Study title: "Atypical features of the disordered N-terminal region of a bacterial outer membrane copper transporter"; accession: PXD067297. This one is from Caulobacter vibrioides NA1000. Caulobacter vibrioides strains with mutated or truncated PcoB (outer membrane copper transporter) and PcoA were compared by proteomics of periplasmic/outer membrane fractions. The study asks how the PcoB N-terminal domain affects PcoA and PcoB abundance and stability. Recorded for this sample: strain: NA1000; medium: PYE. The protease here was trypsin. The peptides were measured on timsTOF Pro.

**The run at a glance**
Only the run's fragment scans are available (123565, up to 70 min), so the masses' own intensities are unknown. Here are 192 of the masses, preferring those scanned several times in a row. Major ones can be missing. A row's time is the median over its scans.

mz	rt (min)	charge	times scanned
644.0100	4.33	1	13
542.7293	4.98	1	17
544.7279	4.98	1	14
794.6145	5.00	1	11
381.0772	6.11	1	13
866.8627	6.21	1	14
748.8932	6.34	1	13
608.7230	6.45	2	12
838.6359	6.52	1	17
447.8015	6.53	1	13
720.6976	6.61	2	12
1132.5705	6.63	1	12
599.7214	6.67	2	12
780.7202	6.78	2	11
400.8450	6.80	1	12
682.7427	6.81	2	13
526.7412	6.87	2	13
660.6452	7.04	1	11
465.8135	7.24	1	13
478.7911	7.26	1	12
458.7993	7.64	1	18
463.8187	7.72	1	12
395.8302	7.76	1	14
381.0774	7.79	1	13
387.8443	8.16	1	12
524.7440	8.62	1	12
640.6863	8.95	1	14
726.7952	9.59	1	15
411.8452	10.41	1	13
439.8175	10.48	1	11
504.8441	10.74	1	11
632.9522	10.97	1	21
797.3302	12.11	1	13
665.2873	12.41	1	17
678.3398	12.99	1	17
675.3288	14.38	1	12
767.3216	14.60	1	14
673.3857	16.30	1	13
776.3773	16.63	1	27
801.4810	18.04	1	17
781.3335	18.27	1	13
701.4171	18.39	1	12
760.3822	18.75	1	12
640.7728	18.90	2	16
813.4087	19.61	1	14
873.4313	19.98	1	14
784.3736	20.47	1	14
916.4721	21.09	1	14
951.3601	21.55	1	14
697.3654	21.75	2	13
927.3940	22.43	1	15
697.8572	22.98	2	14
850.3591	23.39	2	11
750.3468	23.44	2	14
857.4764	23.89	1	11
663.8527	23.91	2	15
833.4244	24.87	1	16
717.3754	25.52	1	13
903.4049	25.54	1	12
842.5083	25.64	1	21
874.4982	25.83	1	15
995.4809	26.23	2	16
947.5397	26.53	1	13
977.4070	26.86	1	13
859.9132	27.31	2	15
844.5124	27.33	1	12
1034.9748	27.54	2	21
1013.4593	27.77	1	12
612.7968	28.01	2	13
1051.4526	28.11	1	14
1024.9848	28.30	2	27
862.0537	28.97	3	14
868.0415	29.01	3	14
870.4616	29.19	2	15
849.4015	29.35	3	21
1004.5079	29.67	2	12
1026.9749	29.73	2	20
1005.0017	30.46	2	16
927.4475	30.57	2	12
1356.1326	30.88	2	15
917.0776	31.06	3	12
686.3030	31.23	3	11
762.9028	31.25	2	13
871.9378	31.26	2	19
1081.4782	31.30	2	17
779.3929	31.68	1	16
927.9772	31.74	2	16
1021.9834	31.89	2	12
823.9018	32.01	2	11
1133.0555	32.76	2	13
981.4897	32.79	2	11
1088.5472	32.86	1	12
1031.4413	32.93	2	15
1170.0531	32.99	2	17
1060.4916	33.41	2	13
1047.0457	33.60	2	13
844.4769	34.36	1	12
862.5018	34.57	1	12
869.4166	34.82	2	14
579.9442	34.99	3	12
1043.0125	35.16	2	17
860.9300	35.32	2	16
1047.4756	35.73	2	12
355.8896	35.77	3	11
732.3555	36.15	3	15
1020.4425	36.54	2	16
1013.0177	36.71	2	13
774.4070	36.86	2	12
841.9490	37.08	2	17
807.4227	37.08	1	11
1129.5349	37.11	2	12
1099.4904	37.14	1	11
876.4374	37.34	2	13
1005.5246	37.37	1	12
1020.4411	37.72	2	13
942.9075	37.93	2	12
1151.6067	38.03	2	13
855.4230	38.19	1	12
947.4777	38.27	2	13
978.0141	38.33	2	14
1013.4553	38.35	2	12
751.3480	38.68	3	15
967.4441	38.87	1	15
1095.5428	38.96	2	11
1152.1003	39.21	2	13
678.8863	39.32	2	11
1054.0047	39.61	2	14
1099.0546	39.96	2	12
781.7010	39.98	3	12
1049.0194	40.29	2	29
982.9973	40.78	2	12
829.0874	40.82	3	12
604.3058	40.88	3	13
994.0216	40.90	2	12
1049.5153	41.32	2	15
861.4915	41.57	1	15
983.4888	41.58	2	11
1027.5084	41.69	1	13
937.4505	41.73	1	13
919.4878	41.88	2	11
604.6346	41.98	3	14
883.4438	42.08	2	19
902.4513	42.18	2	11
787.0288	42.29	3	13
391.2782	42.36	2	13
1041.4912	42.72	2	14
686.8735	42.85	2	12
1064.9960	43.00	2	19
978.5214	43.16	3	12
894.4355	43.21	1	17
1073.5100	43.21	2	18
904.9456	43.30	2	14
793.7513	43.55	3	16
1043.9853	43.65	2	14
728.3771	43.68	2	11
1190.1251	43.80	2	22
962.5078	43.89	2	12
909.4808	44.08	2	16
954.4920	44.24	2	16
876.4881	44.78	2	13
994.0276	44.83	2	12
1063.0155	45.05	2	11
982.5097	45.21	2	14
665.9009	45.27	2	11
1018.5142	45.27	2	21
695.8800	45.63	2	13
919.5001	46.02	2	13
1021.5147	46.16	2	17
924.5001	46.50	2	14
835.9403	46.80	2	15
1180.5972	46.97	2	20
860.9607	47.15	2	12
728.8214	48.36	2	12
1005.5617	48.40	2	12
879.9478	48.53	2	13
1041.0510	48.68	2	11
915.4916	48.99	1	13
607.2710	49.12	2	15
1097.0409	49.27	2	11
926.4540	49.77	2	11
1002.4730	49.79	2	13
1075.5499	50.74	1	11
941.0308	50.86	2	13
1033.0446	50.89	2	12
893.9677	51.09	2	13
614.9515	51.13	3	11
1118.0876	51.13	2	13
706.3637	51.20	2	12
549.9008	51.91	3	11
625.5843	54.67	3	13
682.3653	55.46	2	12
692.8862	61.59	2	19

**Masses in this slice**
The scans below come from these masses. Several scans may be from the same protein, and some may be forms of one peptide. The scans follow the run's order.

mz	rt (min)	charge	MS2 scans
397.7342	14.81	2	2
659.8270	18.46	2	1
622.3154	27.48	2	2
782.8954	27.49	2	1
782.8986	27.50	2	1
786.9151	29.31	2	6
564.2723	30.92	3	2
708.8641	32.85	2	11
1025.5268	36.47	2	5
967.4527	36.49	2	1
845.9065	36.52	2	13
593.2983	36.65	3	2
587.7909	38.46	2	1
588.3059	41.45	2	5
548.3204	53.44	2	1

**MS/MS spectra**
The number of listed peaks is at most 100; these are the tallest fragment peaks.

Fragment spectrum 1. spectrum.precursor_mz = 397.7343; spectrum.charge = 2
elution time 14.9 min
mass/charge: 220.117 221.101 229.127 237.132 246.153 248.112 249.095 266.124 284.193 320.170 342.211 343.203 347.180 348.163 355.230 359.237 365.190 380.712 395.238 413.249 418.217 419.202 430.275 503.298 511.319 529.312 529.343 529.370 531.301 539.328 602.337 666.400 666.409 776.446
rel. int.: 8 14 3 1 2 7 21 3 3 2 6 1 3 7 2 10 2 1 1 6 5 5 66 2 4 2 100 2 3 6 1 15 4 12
Interpreted peaks: 246.153 y2 +AR, 359.237 y3 +L, 430.275 y4 +A, 529.343 y5 +V, 666.409 y6 +H, 266.124 b2 +QH, 365.190 b3 +V, 229.127 y2-NH3, 342.211 y3-NH3, 413.249 y4-NH3, 248.112 b2-H2O, 249.095 b2-NH3, 347.180 b3-H2O, 348.163 b3-NH3, 418.217 b4-H2O, 419.202 b4-NH3, 531.301 b5-H2O, 602.337 b6-H2O, 237.132 internal-HV, 284.193 internal-VAL, 355.230 internal-VALA
Putative IDs:
* QHVALAR (99%)
Protein: TonB dependent receptor (CCNA_03615, A0A0H3CDK2)

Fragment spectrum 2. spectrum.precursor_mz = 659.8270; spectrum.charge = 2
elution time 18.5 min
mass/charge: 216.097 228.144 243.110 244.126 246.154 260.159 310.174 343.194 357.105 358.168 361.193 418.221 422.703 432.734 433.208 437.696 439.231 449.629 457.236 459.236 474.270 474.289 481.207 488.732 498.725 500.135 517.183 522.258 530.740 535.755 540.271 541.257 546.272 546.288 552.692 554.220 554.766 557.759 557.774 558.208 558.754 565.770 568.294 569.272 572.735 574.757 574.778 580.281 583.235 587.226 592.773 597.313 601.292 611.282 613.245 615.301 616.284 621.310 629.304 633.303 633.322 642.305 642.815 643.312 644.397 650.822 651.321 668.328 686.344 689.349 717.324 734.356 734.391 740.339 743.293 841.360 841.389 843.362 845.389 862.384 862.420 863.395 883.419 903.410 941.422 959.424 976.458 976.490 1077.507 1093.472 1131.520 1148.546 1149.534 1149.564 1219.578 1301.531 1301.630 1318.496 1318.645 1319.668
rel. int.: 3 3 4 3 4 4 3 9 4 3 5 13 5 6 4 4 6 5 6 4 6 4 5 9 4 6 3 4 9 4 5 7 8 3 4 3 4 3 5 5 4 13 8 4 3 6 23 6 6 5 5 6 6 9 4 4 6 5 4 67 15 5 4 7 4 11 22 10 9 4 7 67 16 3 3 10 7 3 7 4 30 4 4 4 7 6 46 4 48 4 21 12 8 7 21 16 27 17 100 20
Interpreted peaks: 361.193 y2 +WR, 418.221 y3 +G, 546.272 y4 +Q, 633.303 y5 +S, 734.356 y6 +T, 862.420 y7 +Q, 976.458 y8 +N, 488.732 y8²⁺, 1077.507 y9 +T, 1148.546 y10 +A, 574.778 y10²⁺, 1219.578 y11 +A, 343.194 b4, 457.236 b5 +N, 686.344 b7 +QT, 615.301 y5-H2O, 616.284 y5-NH3, 717.324 y6-NH3, 845.389 y7-NH3, 422.703 y7-H2O²⁺, 959.424 y8-NH3, 530.740 y9-NH3²⁺, 1131.520 y10-NH3, 565.770 y10-H2O²⁺, 601.292 y11-H2O²⁺, 439.231 b5-H2O, 668.328 b7-H2O, 883.419 b9-H2O, 941.422 b10-NH3, 650.822 precursor-H2O²⁺, 651.321 precursor-NH3²⁺, 1318.645 precursor, 216.097 internal-TN, 243.110 internal-NQ, 244.126 internal-AAT, 358.168 internal-AATN
Putative IDs:
* VAATNQTSQGWR (99%)
Protein: TonB dependent receptor (CCNA_03615, A0A0H3CDK2)

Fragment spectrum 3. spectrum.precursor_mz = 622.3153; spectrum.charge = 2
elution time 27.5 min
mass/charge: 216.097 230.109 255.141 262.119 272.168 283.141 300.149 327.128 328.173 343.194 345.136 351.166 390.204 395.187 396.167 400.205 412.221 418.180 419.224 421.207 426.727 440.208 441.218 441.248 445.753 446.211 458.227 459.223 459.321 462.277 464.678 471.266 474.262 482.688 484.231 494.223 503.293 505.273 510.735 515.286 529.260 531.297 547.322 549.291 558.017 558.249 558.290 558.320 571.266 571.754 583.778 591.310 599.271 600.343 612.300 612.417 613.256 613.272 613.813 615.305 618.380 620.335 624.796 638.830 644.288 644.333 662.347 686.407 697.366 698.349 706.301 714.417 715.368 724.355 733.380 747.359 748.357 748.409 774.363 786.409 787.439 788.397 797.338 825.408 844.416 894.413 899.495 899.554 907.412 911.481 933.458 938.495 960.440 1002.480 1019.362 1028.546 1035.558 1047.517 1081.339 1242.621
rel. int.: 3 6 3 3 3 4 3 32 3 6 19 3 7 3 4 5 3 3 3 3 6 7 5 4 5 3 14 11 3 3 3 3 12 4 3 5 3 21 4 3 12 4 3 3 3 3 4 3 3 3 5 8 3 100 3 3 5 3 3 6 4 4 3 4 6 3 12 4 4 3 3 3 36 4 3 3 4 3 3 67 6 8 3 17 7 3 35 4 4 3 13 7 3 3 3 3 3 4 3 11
Interpreted peaks: 390.204 y3 +NTR, 503.293 y4 +L, 600.343 y5 +P, 715.368 y6 +D, 786.409 y7 +A, 899.495 y8 +I, 345.136 b3 +DTQ, 458.227 b4 +I, 529.260 b5 +A, 644.288 b6 +D, 697.366 y6-H2O, 698.349 y6-NH3, 441.248 y8-H2O²⁺, 505.273 y9-H2O²⁺, 327.128 b3-H2O, 440.208 b4-H2O, 613.813 precursor-NH3²⁺, 216.097 internal-NT, 343.194 internal-TQI
Putative IDs:
* DTQIADPLNTR (99%)
Protein: TonB dependent receptor (CCNA_03615, A0A0H3CDK2)

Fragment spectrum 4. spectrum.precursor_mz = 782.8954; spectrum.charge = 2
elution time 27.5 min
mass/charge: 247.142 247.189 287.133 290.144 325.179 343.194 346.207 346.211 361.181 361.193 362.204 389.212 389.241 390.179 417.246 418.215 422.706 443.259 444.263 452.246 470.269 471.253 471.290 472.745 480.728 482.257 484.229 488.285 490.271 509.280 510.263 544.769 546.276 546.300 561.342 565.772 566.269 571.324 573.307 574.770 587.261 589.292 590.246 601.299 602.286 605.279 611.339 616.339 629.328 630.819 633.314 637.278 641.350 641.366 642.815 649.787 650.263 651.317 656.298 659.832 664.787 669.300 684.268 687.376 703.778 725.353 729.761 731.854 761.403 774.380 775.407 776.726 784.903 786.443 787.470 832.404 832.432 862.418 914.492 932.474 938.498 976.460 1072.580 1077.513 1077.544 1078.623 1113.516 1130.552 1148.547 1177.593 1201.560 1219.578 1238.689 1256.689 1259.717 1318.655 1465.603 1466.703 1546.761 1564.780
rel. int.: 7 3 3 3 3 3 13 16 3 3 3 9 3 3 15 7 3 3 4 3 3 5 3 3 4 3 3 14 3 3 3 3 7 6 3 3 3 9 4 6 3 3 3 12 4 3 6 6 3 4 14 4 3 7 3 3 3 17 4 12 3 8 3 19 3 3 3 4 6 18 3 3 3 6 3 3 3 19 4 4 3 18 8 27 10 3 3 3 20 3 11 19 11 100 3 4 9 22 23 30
Compared with scan 2, this peptide measures about 246.14 Da heavier. Shared peaks include scan 2's y4, y5, y7, y8, y9, y10, y10²⁺ and y11. Moved by the same mass: that scan's b7 to 932.474 (b9 here).
Interpreted peaks: 361.193 y2 +WR, 418.215 y3 +G, 546.276 y4 +Q, 633.314 y5 +S, 862.418 y7 +QT, 976.460 y8 +N, 1077.513 y9 +T, 1148.547 y10 +A, 574.770 y10²⁺, 1219.578 y11 +A, 1318.655 y12 +V, 659.832 y12²⁺, 247.142 b2 +VF, 346.211 b3 +V, 417.246 b4 +A, 488.285 b5 +A, 932.474 b9, 422.706 y7-H2O²⁺, 565.772 y10-H2O²⁺, 566.269 y10-NH3²⁺, 1201.560 y11-H2O, 601.299 y11-H2O²⁺, 651.317 y12-NH3²⁺, 470.269 b5-H2O, 571.324 b6-H2O, 1130.552 b11-NH3, 774.380 precursor-NH3²⁺, 1564.780 precursor, 287.133 internal-ATN, 343.194 internal-VAAT
Putative IDs:
* VFVAATNQTSQGWR (99%)
Protein: TonB dependent receptor (CCNA_03615, A0A0H3CDK2)

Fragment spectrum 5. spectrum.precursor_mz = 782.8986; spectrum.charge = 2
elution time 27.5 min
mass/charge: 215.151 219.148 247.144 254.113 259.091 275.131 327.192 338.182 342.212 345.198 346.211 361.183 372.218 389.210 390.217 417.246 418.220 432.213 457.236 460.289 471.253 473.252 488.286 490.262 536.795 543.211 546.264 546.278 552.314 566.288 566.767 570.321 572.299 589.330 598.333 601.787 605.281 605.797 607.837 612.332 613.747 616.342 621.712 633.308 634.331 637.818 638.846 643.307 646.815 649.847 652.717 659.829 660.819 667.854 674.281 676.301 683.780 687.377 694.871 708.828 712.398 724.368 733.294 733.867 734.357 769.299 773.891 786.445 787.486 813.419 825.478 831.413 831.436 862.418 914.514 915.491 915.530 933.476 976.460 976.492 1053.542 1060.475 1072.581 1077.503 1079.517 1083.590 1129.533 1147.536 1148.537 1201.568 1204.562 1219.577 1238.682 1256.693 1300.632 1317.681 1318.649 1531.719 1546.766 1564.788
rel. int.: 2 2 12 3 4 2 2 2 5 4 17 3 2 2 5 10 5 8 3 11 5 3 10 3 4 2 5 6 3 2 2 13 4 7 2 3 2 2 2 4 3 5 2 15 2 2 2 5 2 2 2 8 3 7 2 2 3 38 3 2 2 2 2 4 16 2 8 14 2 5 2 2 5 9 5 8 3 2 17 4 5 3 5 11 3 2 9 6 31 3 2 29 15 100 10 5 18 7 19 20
Same precursor as scan 4 and at about the same time. Shared peaks include scan 4's y5, y7, y8, y9, y10, y11, y12 and y12²⁺.
Interpreted peaks: 418.220 y3 +GWR, 546.278 y4 +Q, 633.308 y5 +S, 734.357 y6 +T, 862.418 y7 +Q, 976.460 y8 +N, 1077.503 y9 +T, 1148.537 y10 +A, 1219.577 y11 +A, 1318.649 y12 +V, 659.829 y12²⁺, 247.144 b2 +VF, 346.211 b3 +V, 417.246 b4 +A, 488.286 b5 +A, 589.330 b6 +T, 831.436 b8 +NQ, 1060.475 y9-NH3, 1201.568 y11-H2O, 601.787 y11-NH3²⁺, 1300.632 y12-H2O, 813.419 b8-H2O, 219.148 a2, 460.289 a5, 773.891 precursor-H2O²⁺, 1564.788 precursor
Putative IDs:
* VFVAATNQTSQGWR (99%)
Protein: TonB dependent receptor (CCNA_03615, A0A0H3CDK2)

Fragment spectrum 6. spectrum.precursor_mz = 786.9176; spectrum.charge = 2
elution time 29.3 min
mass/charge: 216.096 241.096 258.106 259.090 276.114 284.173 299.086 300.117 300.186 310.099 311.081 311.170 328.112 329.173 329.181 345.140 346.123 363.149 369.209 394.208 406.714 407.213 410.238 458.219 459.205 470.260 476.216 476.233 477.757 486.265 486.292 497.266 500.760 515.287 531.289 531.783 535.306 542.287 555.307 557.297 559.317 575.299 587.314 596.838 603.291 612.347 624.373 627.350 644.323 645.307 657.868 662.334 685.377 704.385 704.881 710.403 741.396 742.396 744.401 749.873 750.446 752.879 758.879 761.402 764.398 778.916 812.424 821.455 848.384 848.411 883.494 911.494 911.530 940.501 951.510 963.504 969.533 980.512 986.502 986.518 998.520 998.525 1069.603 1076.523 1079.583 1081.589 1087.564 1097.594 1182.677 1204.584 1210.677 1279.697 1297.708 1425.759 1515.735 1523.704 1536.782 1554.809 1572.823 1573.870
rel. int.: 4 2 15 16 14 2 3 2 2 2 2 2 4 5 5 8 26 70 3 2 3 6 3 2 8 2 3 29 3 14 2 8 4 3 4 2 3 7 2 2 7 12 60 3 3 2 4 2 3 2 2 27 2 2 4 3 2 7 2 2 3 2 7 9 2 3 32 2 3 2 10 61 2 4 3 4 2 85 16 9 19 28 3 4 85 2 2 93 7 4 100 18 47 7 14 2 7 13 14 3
Interpreted peaks: 276.114 y2 +QE, 363.149 y3 +S, 476.233 y4 +I, 575.299 y5 +V, 662.334 y6 +S, 761.402 y7 +V, 986.518 y10 +PGA, 1087.564 y11 +T, 486.265 b4, 587.314 b5 +T, 741.396 b7 +PG, 812.424 b8 +A, 406.714 b8²⁺, 911.494 b9 +V, 998.525 b10 +S, 1097.594 b11 +V, 1210.677 b12 +I, 1297.708 b13 +S, 1425.759 b14 +Q, 258.106 y2-H2O, 259.090 y2-NH3, 345.140 y3-H2O, 346.123 y3-NH3, 458.219 y4-H2O, 459.205 y4-NH3, 557.297 y5-H2O, 644.323 y6-H2O, 645.307 y6-NH3, 980.512 b10-H2O, 1079.583 b11-H2O, 596.838 b12-H2O²⁺, 1279.697 b13-H2O, 704.385 b14-H2O²⁺, 704.881 b14-NH3²⁺, 559.317 a5, 883.494 a9, 1069.603 a11, 1182.677 a12, 1572.823 precursor, 216.096 internal-SQ, 311.170 internal-ISQ-H2O, 329.181 internal-ISQ
Putative IDs:
* RLSETPGAVSVISQE (99%)
Protein: TonB dependent receptor (CCNA_03615, A0A0H3CDK2)

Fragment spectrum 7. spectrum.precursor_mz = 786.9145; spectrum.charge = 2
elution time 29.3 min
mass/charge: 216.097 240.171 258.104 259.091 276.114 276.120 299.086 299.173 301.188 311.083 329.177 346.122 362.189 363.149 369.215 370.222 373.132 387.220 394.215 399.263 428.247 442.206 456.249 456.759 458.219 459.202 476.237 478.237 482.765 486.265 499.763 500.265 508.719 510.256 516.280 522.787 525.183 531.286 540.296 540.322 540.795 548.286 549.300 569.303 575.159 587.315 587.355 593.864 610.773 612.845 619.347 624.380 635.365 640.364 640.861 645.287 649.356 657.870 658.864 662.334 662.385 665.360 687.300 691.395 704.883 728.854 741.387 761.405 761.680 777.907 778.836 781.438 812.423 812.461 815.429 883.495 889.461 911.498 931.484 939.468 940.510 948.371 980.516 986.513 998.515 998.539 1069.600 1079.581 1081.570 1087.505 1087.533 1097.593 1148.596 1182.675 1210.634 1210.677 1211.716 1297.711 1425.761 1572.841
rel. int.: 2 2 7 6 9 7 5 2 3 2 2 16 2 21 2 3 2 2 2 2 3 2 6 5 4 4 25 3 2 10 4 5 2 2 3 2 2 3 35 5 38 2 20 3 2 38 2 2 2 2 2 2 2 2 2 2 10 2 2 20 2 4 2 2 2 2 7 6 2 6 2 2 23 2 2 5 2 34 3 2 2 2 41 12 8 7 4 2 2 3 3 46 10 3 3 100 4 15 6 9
The same precursor as scan 6 and at about the same time. Recurring here: scan 6's b13, b14, y2, y3, y4, y6, y7 and y10.
Interpreted peaks: 276.120 y2 +QE, 363.149 y3 +S, 476.237 y4 +I, 662.334 y6 +SV, 761.405 y7 +V, 889.461 y9 +GA, 986.513 y10 +P, 486.265 b4, 587.315 b5 +T, 741.387 b7 +PG, 812.423 b8 +A, 911.498 b9 +V, 456.249 b9²⁺, 998.515 b10 +S, 499.763 b10²⁺, 1097.593 b11 +V, 549.300 b11²⁺, 1210.677 b12 +I, 1297.711 b13 +S, 649.356 b13²⁺, 1425.761 b14 +Q, 258.104 y2-H2O, 259.091 y2-NH3, 346.122 y3-NH3, 458.219 y4-H2O, 459.202 y4-NH3, 569.303 b5-H2O, 362.189 b7-H2O²⁺, 980.516 b10-H2O, 1079.581 b11-H2O, 540.296 b11-H2O²⁺, 540.795 b11-NH3²⁺, 704.883 b14-NH3²⁺, 883.495 a9, 1069.600 a11, 1182.675 a12, 777.907 precursor-H2O²⁺, 216.097 internal-SQ, 399.263 internal-VSVI, 428.247 internal-VISQ, 500.265 b10²⁺ 13C
Putative IDs:
* RLSETPGAVSVISQE (99%)
Protein: TonB dependent receptor (CCNA_03615, A0A0H3CDK2)

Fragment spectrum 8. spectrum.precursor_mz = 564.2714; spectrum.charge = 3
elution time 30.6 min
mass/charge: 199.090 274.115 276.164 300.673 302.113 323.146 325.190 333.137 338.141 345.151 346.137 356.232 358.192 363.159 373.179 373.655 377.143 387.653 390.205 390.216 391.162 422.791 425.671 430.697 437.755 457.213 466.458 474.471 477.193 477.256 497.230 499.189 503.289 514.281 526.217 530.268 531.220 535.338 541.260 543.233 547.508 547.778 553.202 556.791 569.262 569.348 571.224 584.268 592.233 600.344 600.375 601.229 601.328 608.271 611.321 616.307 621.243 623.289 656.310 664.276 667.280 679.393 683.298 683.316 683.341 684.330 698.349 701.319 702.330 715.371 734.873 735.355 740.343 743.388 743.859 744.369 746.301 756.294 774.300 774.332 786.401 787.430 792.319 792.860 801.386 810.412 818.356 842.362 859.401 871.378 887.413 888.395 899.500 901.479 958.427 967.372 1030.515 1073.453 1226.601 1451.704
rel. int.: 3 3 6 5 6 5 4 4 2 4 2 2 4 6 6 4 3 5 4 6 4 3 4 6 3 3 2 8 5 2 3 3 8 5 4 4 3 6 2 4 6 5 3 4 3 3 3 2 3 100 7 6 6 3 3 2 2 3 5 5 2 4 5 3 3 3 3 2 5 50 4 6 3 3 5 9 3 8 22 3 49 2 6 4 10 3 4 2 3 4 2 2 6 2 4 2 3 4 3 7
Relative to scan 3, this peptide measures about 447.18 Da heavier. Recurring here: scan 3's y3, y4, y5, y6, y7 and y8. Moved by the same mass: that scan's b3 to 792.319 (b8 here).
Interpreted peaks: 276.164 y2 +TR, 390.205 y3 +N, 503.289 y4 +L, 600.344 y5 +P, 300.673 y5²⁺, 715.371 y6 +D, 358.192 y6²⁺, 786.401 y7 +A, 899.500 y8 +I, 514.281 y9²⁺ +Q, 391.162 b4, 792.319 b8, 373.179 y3-NH3, 698.349 y6-NH3, 1226.601 y11-NH3, 743.859 y14-H2O²⁺, 744.369 y14-NH3²⁺, 801.386 y15-H2O²⁺, 774.300 b8-H2O, 958.427 b10-H2O, 1073.453 b11-H2O, 377.143 internal-DGFG
Putative IDs:
* ADGFGDTQIADPLNTR (99%)
Protein: TonB dependent receptor (CCNA_03615, A0A0H3CDK2)

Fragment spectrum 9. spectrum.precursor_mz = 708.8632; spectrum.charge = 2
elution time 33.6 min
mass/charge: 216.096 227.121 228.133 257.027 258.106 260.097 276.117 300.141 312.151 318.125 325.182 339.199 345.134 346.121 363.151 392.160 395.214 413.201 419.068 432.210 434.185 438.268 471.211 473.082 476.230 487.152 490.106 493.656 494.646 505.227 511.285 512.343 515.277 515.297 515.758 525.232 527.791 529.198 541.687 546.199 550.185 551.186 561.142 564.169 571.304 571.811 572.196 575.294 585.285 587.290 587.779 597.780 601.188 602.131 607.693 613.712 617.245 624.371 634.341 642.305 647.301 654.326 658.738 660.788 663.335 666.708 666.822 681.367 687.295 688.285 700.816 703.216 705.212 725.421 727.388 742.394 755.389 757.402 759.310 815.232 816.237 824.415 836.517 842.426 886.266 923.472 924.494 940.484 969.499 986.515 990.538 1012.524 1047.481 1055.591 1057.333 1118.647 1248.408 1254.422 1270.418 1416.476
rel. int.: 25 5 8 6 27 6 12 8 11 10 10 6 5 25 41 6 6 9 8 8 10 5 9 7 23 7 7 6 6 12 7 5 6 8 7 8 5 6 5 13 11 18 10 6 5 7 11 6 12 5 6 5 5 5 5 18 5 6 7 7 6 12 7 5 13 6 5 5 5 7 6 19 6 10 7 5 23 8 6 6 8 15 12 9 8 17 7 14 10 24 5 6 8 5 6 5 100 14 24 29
Relative to scan 7, this peptide measures about 156.10 Da lighter. The peaks in common include scan 7's y2, y3, y4 and y10. Shifted by that mass: that scan's b7 to 585.285 (b6 here), b9 to 755.389 (b8 here), b10 to 842.426 (b9 here).
Interpreted peaks: 276.117 y2 +QE, 363.151 y3 +S, 476.230 y4 +I, 575.294 y5 +V, 986.515 y10, 585.285 b6, 755.389 b8 +AV, 842.426 b9 +S, 258.106 y2-H2O, 345.134 y3-H2O, 346.121 y3-NH3, 969.499 y10-NH3, 312.151 b3-H2O, 413.201 b4-H2O, 824.415 b9-H2O, 923.472 b10-H2O, 228.133 internal-GAV, 511.285 internal-PGAVSV
Putative IDs:
* LSETPGAVSVISQE (99%)
Protein: TonB dependent receptor (CCNA_03615, A0A0H3CDK2)

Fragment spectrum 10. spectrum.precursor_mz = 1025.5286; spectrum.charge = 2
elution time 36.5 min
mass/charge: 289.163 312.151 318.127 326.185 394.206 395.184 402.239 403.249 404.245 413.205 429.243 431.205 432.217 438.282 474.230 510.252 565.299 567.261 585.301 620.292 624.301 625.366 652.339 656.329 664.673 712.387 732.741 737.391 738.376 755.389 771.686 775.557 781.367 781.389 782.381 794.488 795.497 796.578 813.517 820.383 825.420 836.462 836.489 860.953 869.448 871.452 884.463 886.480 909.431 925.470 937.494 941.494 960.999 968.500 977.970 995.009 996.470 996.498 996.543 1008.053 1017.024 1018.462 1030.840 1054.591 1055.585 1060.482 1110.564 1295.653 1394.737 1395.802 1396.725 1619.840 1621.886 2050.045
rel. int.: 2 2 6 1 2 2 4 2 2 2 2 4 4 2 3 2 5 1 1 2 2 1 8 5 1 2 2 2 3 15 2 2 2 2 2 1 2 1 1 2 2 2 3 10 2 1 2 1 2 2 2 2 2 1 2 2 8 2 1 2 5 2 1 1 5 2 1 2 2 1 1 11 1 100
Relative to scan 9, this peptide measures about 633.33 Da heavier. Recurring here: that scan's b8. Moved by the same mass: scan 9's y2 to 909.431 (y7 here), y3 to 996.470 (y8 here), y10 to 1619.840 (y15 here).
Interpreted peaks: 289.163 y2 +NR, 402.239 y3 +I, 565.299 y4 +Y, 652.339 y5 +S, 781.389 y6 +E, 909.431 y7 +Q, 996.470 y8 +S, 1295.653 y11 +SVI, 1394.737 y12 +V, 1619.840 y15 +PGA, 860.953 y16²⁺ +T, 925.470 y17²⁺ +E, 656.329 b7, 755.389 b8 +V, 941.494 b10 +SV, 1054.591 b11 +I, 312.151 b3-H2O, 413.205 b4-H2O, 510.252 b5-H2O, 737.391 b8-H2O, 1017.024 precursor-NH3²⁺, 2050.045 precursor, 318.127 internal-SET
Putative IDs:
* LSETPGAVSVISQESYINR (99%)
Protein: TonB dependent receptor (CCNA_03615, A0A0H3CDK2)

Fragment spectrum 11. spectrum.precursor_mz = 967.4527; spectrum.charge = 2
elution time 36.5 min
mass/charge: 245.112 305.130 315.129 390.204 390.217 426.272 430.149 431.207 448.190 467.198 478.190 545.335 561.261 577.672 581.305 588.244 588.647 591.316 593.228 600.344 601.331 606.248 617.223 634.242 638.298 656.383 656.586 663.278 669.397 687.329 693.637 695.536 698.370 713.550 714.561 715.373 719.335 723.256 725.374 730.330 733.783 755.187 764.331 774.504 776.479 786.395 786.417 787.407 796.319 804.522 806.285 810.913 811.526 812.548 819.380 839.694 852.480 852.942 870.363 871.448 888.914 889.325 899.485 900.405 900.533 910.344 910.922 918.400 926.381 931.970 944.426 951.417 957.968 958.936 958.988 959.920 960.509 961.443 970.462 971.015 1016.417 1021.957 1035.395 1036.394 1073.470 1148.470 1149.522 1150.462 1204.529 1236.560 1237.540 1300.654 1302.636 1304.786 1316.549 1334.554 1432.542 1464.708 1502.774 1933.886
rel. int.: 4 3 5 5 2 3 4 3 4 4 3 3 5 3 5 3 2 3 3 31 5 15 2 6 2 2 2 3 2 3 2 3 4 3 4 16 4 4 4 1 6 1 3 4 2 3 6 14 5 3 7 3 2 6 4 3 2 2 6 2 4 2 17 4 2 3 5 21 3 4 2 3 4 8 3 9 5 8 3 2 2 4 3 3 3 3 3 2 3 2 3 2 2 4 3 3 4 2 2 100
Against scan 8, the neutral mass is about 243.10 Da heavier. Recurring here: that scan's y3, y5, y6, y7 and y8. Moved by the same mass: scan 8's b8 to 1035.395 (b10 here).
Interpreted peaks: 390.204 y3 +NTR, 600.344 y5 +PL, 715.373 y6 +D, 786.417 y7 +A, 899.485 y8 +I, 1300.654 y12, 315.129 b3 +NEA, 430.149 b4 +D, 634.242 b6 +GF, 806.285 b8 +GD, 1035.395 b10 +TQ, 1148.470 b11 +I, 1334.554 b13 +AD, 617.223 b6-NH3, 889.325 b9-H2O, 1316.549 b13-H2O, 606.248 a6, 958.936 precursor-NH3²⁺, 1933.886 precursor, 1036.394 b10 13C
Putative IDs:
* NEADGFGDTQIADPLNTR (99%)
Protein: TonB dependent receptor (CCNA_03615, A0A0H3CDK2)

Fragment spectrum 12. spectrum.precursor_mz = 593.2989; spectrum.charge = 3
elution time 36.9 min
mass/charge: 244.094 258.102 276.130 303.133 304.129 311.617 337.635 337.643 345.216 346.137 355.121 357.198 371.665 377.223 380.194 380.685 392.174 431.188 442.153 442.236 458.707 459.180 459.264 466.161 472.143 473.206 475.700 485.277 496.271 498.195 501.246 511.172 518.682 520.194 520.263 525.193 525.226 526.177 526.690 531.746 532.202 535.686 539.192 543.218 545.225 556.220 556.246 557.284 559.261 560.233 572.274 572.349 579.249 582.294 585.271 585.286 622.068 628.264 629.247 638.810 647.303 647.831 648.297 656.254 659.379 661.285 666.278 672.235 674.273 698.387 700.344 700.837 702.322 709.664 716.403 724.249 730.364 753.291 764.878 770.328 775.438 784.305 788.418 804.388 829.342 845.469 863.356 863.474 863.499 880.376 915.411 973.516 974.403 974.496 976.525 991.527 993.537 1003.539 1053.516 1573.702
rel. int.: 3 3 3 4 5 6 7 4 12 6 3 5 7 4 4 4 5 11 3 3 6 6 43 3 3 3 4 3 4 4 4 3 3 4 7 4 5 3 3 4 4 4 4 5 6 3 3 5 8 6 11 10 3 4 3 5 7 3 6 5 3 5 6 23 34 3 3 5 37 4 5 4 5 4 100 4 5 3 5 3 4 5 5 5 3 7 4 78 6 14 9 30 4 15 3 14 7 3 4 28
Interpreted peaks: 459.264 y4, 572.349 y5 +L, 659.379 y6 +S, 716.403 y7 +G, 863.474 y8 +F, 991.527 y9 +Q, 496.271 y9²⁺, 303.133 b3 +SQS, 431.188 b4 +Q, 560.233 b5 +Q[+0.9840], 674.273 b6 +N, 915.411 b8 +IQ, 442.236 y4-NH3, 698.387 y7-H2O, 845.469 y8-H2O, 973.516 y9-H2O, 974.496 y9-NH3, 656.254 b6-H2O, 770.328 b7-NH3, 244.094 internal-Q[+0.9840]N, 459.180 internal-SQQ[+0.9840]N
Putative IDs:
* SQSQQ[+0.9840]NIQFGSLNIGR (80%)
* SQSQQN[+0.9840]IQFGSLNIGR (10%)
* SQSQ[+0.9840]QNIQFGSLNIGR (5%)
Same sequence; the site is what is uncertain.
Protein: TonB dependent receptor (CCNA_03615, A0A0H3CDK2)

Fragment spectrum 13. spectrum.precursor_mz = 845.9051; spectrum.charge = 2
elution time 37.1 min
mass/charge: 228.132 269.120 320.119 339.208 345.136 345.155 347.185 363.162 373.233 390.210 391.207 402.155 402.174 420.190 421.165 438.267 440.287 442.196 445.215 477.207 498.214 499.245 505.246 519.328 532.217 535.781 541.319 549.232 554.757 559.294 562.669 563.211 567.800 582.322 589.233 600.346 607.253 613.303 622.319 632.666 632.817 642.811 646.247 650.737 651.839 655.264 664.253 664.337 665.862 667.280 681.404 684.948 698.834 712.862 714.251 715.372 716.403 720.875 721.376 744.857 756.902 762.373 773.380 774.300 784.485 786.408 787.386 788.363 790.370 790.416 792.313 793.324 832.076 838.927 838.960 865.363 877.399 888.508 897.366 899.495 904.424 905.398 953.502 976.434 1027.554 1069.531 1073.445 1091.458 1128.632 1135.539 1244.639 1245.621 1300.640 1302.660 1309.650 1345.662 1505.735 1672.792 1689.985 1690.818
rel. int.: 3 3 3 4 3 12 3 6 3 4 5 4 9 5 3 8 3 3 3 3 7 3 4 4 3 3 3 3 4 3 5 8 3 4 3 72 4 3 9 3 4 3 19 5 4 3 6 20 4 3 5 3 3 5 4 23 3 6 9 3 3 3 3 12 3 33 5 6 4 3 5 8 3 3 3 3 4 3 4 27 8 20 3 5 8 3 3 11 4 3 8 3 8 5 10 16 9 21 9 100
The same neutral mass as scan 8, at another charge, but 7 min later. Recurring here: scan 8's b8, y3, y5, y6, y7 and y8.
Interpreted peaks: 390.210 y3 +NTR, 600.346 y5 +PL, 715.372 y6 +D, 786.408 y7 +A, 899.495 y8 +I, 1027.554 y9 +Q, 622.319 y11²⁺ +DT, 1300.640 y12 +G, 563.211 b6, 664.253 b7 +T, 792.313 b8 +Q, 905.398 b9 +I, 976.434 b10 +A, 1091.458 b11 +D, 613.303 y11-H2O²⁺, 646.247 b7-H2O, 774.300 b8-H2O, 1073.445 b11-H2O, 877.399 a9
Putative IDs:
* ADGFGDTQIADPLNTR (99%)
Protein: TonB dependent receptor (CCNA_03615, A0A0H3CDK2)

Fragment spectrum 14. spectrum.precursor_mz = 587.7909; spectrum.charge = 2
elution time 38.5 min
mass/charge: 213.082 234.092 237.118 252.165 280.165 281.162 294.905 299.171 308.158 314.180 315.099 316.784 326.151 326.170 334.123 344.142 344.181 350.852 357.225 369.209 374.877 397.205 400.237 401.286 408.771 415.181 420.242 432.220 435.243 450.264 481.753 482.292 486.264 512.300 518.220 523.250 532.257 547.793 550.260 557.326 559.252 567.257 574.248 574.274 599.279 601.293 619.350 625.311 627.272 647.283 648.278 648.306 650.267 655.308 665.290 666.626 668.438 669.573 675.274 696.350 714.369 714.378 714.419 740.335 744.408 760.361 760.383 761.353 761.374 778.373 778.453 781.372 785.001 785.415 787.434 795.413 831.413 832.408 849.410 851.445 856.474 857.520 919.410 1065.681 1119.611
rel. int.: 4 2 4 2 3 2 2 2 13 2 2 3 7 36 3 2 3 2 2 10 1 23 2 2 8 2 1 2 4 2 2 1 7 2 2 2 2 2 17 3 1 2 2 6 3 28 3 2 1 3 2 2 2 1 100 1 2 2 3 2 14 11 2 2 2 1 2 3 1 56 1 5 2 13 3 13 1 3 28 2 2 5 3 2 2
Interpreted peaks: 435.243 y3 +M[+15.9949]LR, 550.260 y4 +D, 665.290 y5 +D, 778.373 y6 +L, 849.410 y7 +A, 481.753 y8²⁺ +L, 326.170 b3 +[-17.0265]-QTL, 397.205 b4 +A, 625.311 b6 +LD, 740.335 b7 +D, 486.264 y4-CH4SO, 532.257 y4-H2O, 601.293 y5-CH4SO, 647.283 y5-H2O, 648.278 y5-NH3, 714.378 y6-CH4SO, 760.361 y6-H2O, 761.353 y6-NH3, 785.415 y7-CH4SO, 831.413 y7-H2O, 308.158 b3-H2O, 369.209 a4, 344.142 internal-LDD, 415.181 internal-ALDD
Putative IDs:
* [-17.0265]-QTLALDDM[+15.9949]LR (99%)
Protein: TonB dependent receptor (CCNA_03615, A0A0H3CDK2)

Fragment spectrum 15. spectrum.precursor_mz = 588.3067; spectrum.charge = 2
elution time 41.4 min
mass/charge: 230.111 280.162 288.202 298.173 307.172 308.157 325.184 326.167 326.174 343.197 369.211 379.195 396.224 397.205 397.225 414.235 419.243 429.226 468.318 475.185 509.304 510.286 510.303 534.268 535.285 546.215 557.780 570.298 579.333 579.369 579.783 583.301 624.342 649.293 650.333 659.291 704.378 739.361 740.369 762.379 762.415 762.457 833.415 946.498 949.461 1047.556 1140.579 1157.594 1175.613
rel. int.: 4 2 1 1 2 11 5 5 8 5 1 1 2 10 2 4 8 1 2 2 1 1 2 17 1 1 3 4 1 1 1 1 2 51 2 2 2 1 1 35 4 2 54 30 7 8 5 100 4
Interpreted peaks: 288.202 y2 +LR, 419.243 y3 +M, 534.268 y4 +D, 649.293 y5 +D, 762.379 y6 +L, 833.415 y7 +A, 946.498 y8 +L, 1047.556 y9 +T, 230.111 b2 +QT, 343.197 b3 +L, 414.235 b4 +A, 325.184 b3-H2O, 326.174 b3-NH3, 396.224 b4-H2O, 397.205 b4-NH3, 509.304 b5-H2O, 510.286 b5-NH3, 739.361 b7-H2O, 1175.613 precursor, 475.185 internal-LDDM
Putative IDs:
* QTLALDDMLR (99%)
Protein: TonB dependent receptor (CCNA_03615, A0A0H3CDK2)

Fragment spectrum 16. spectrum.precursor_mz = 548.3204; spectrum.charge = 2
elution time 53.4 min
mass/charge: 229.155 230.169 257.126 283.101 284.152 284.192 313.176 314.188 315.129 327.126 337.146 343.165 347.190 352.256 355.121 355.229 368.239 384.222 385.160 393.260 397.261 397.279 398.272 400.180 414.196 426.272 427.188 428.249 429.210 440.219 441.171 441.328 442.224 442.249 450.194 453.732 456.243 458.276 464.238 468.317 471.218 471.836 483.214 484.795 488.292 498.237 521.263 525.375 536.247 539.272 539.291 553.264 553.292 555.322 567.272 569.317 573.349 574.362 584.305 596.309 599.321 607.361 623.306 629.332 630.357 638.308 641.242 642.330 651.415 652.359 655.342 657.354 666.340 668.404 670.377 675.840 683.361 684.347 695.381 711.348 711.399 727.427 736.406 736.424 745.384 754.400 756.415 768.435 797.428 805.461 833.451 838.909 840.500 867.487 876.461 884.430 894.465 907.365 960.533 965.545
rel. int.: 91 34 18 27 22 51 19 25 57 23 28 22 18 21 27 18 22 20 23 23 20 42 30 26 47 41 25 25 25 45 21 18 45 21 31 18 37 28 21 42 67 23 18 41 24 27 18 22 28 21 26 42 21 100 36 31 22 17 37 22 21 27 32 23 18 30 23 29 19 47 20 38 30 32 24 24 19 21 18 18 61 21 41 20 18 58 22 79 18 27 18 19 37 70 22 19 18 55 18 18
Interpreted peaks: 229.155 y2 +PL, 284.192 b3 +GLL, 397.279 b4 +I, 468.317 b5 +A, 711.399 b7 +QD, 768.435 b8 +G, 867.487 b9 +V
Putative IDs:
* GLLIAQDGVPL (60%)
* something unlisted (40%)
Protein: TonB dependent receptor (CCNA_03615, A0A0H3CDK2), if the peptide is right

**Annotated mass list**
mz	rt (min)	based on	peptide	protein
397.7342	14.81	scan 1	QHVALAR	TonB dependent receptor (A0A0H3CDK2)
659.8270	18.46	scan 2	VAATNQTSQGWR	TonB dependent receptor (A0A0H3CDK2)
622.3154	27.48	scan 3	DTQIADPLNTR	TonB dependent receptor (A0A0H3CDK2)
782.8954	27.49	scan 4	VFVAATNQTSQGWR	TonB dependent receptor (A0A0H3CDK2)
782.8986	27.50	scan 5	VFVAATNQTSQGWR	TonB dependent receptor (A0A0H3CDK2)
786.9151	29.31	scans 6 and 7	RLSETPGAVSVISQE	TonB dependent receptor (A0A0H3CDK2)
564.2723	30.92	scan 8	ADGFGDTQIADPLNTR	TonB dependent receptor (A0A0H3CDK2)
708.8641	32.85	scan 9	LSETPGAVSVISQE	TonB dependent receptor (A0A0H3CDK2)
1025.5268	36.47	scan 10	LSETPGAVSVISQESYINR	TonB dependent receptor (A0A0H3CDK2)
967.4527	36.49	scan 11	NEADGFGDTQIADPLNTR	TonB dependent receptor (A0A0H3CDK2)
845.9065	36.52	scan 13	ADGFGDTQIADPLNTR	TonB dependent receptor (A0A0H3CDK2)
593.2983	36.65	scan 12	SQSQQ[+0.9840]NIQFGSLNIGR (site uncertain)	TonB dependent receptor (A0A0H3CDK2)
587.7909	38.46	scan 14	[-17.0265]-QTLALDDM[+15.9949]LR	TonB dependent receptor (A0A0H3CDK2)
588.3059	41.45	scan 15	QTLALDDMLR	TonB dependent receptor (A0A0H3CDK2)
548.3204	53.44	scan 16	GLLIAQDGVPL (uncertain)	TonB dependent receptor (A0A0H3CDK2), if the peptide is right

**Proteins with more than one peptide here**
- Scans 1, 2, 3, 4, 5, 6, 7, 8, 9, 10, 11, 12, 13, 14 and 15: 11 peptides of TonB dependent receptor (CCNA_03615, A0A0H3CDK2). These scans cover residues 58-87, 130-147, 197-203 and 210-239 of its 686 residues. Scan 16 may belong here too.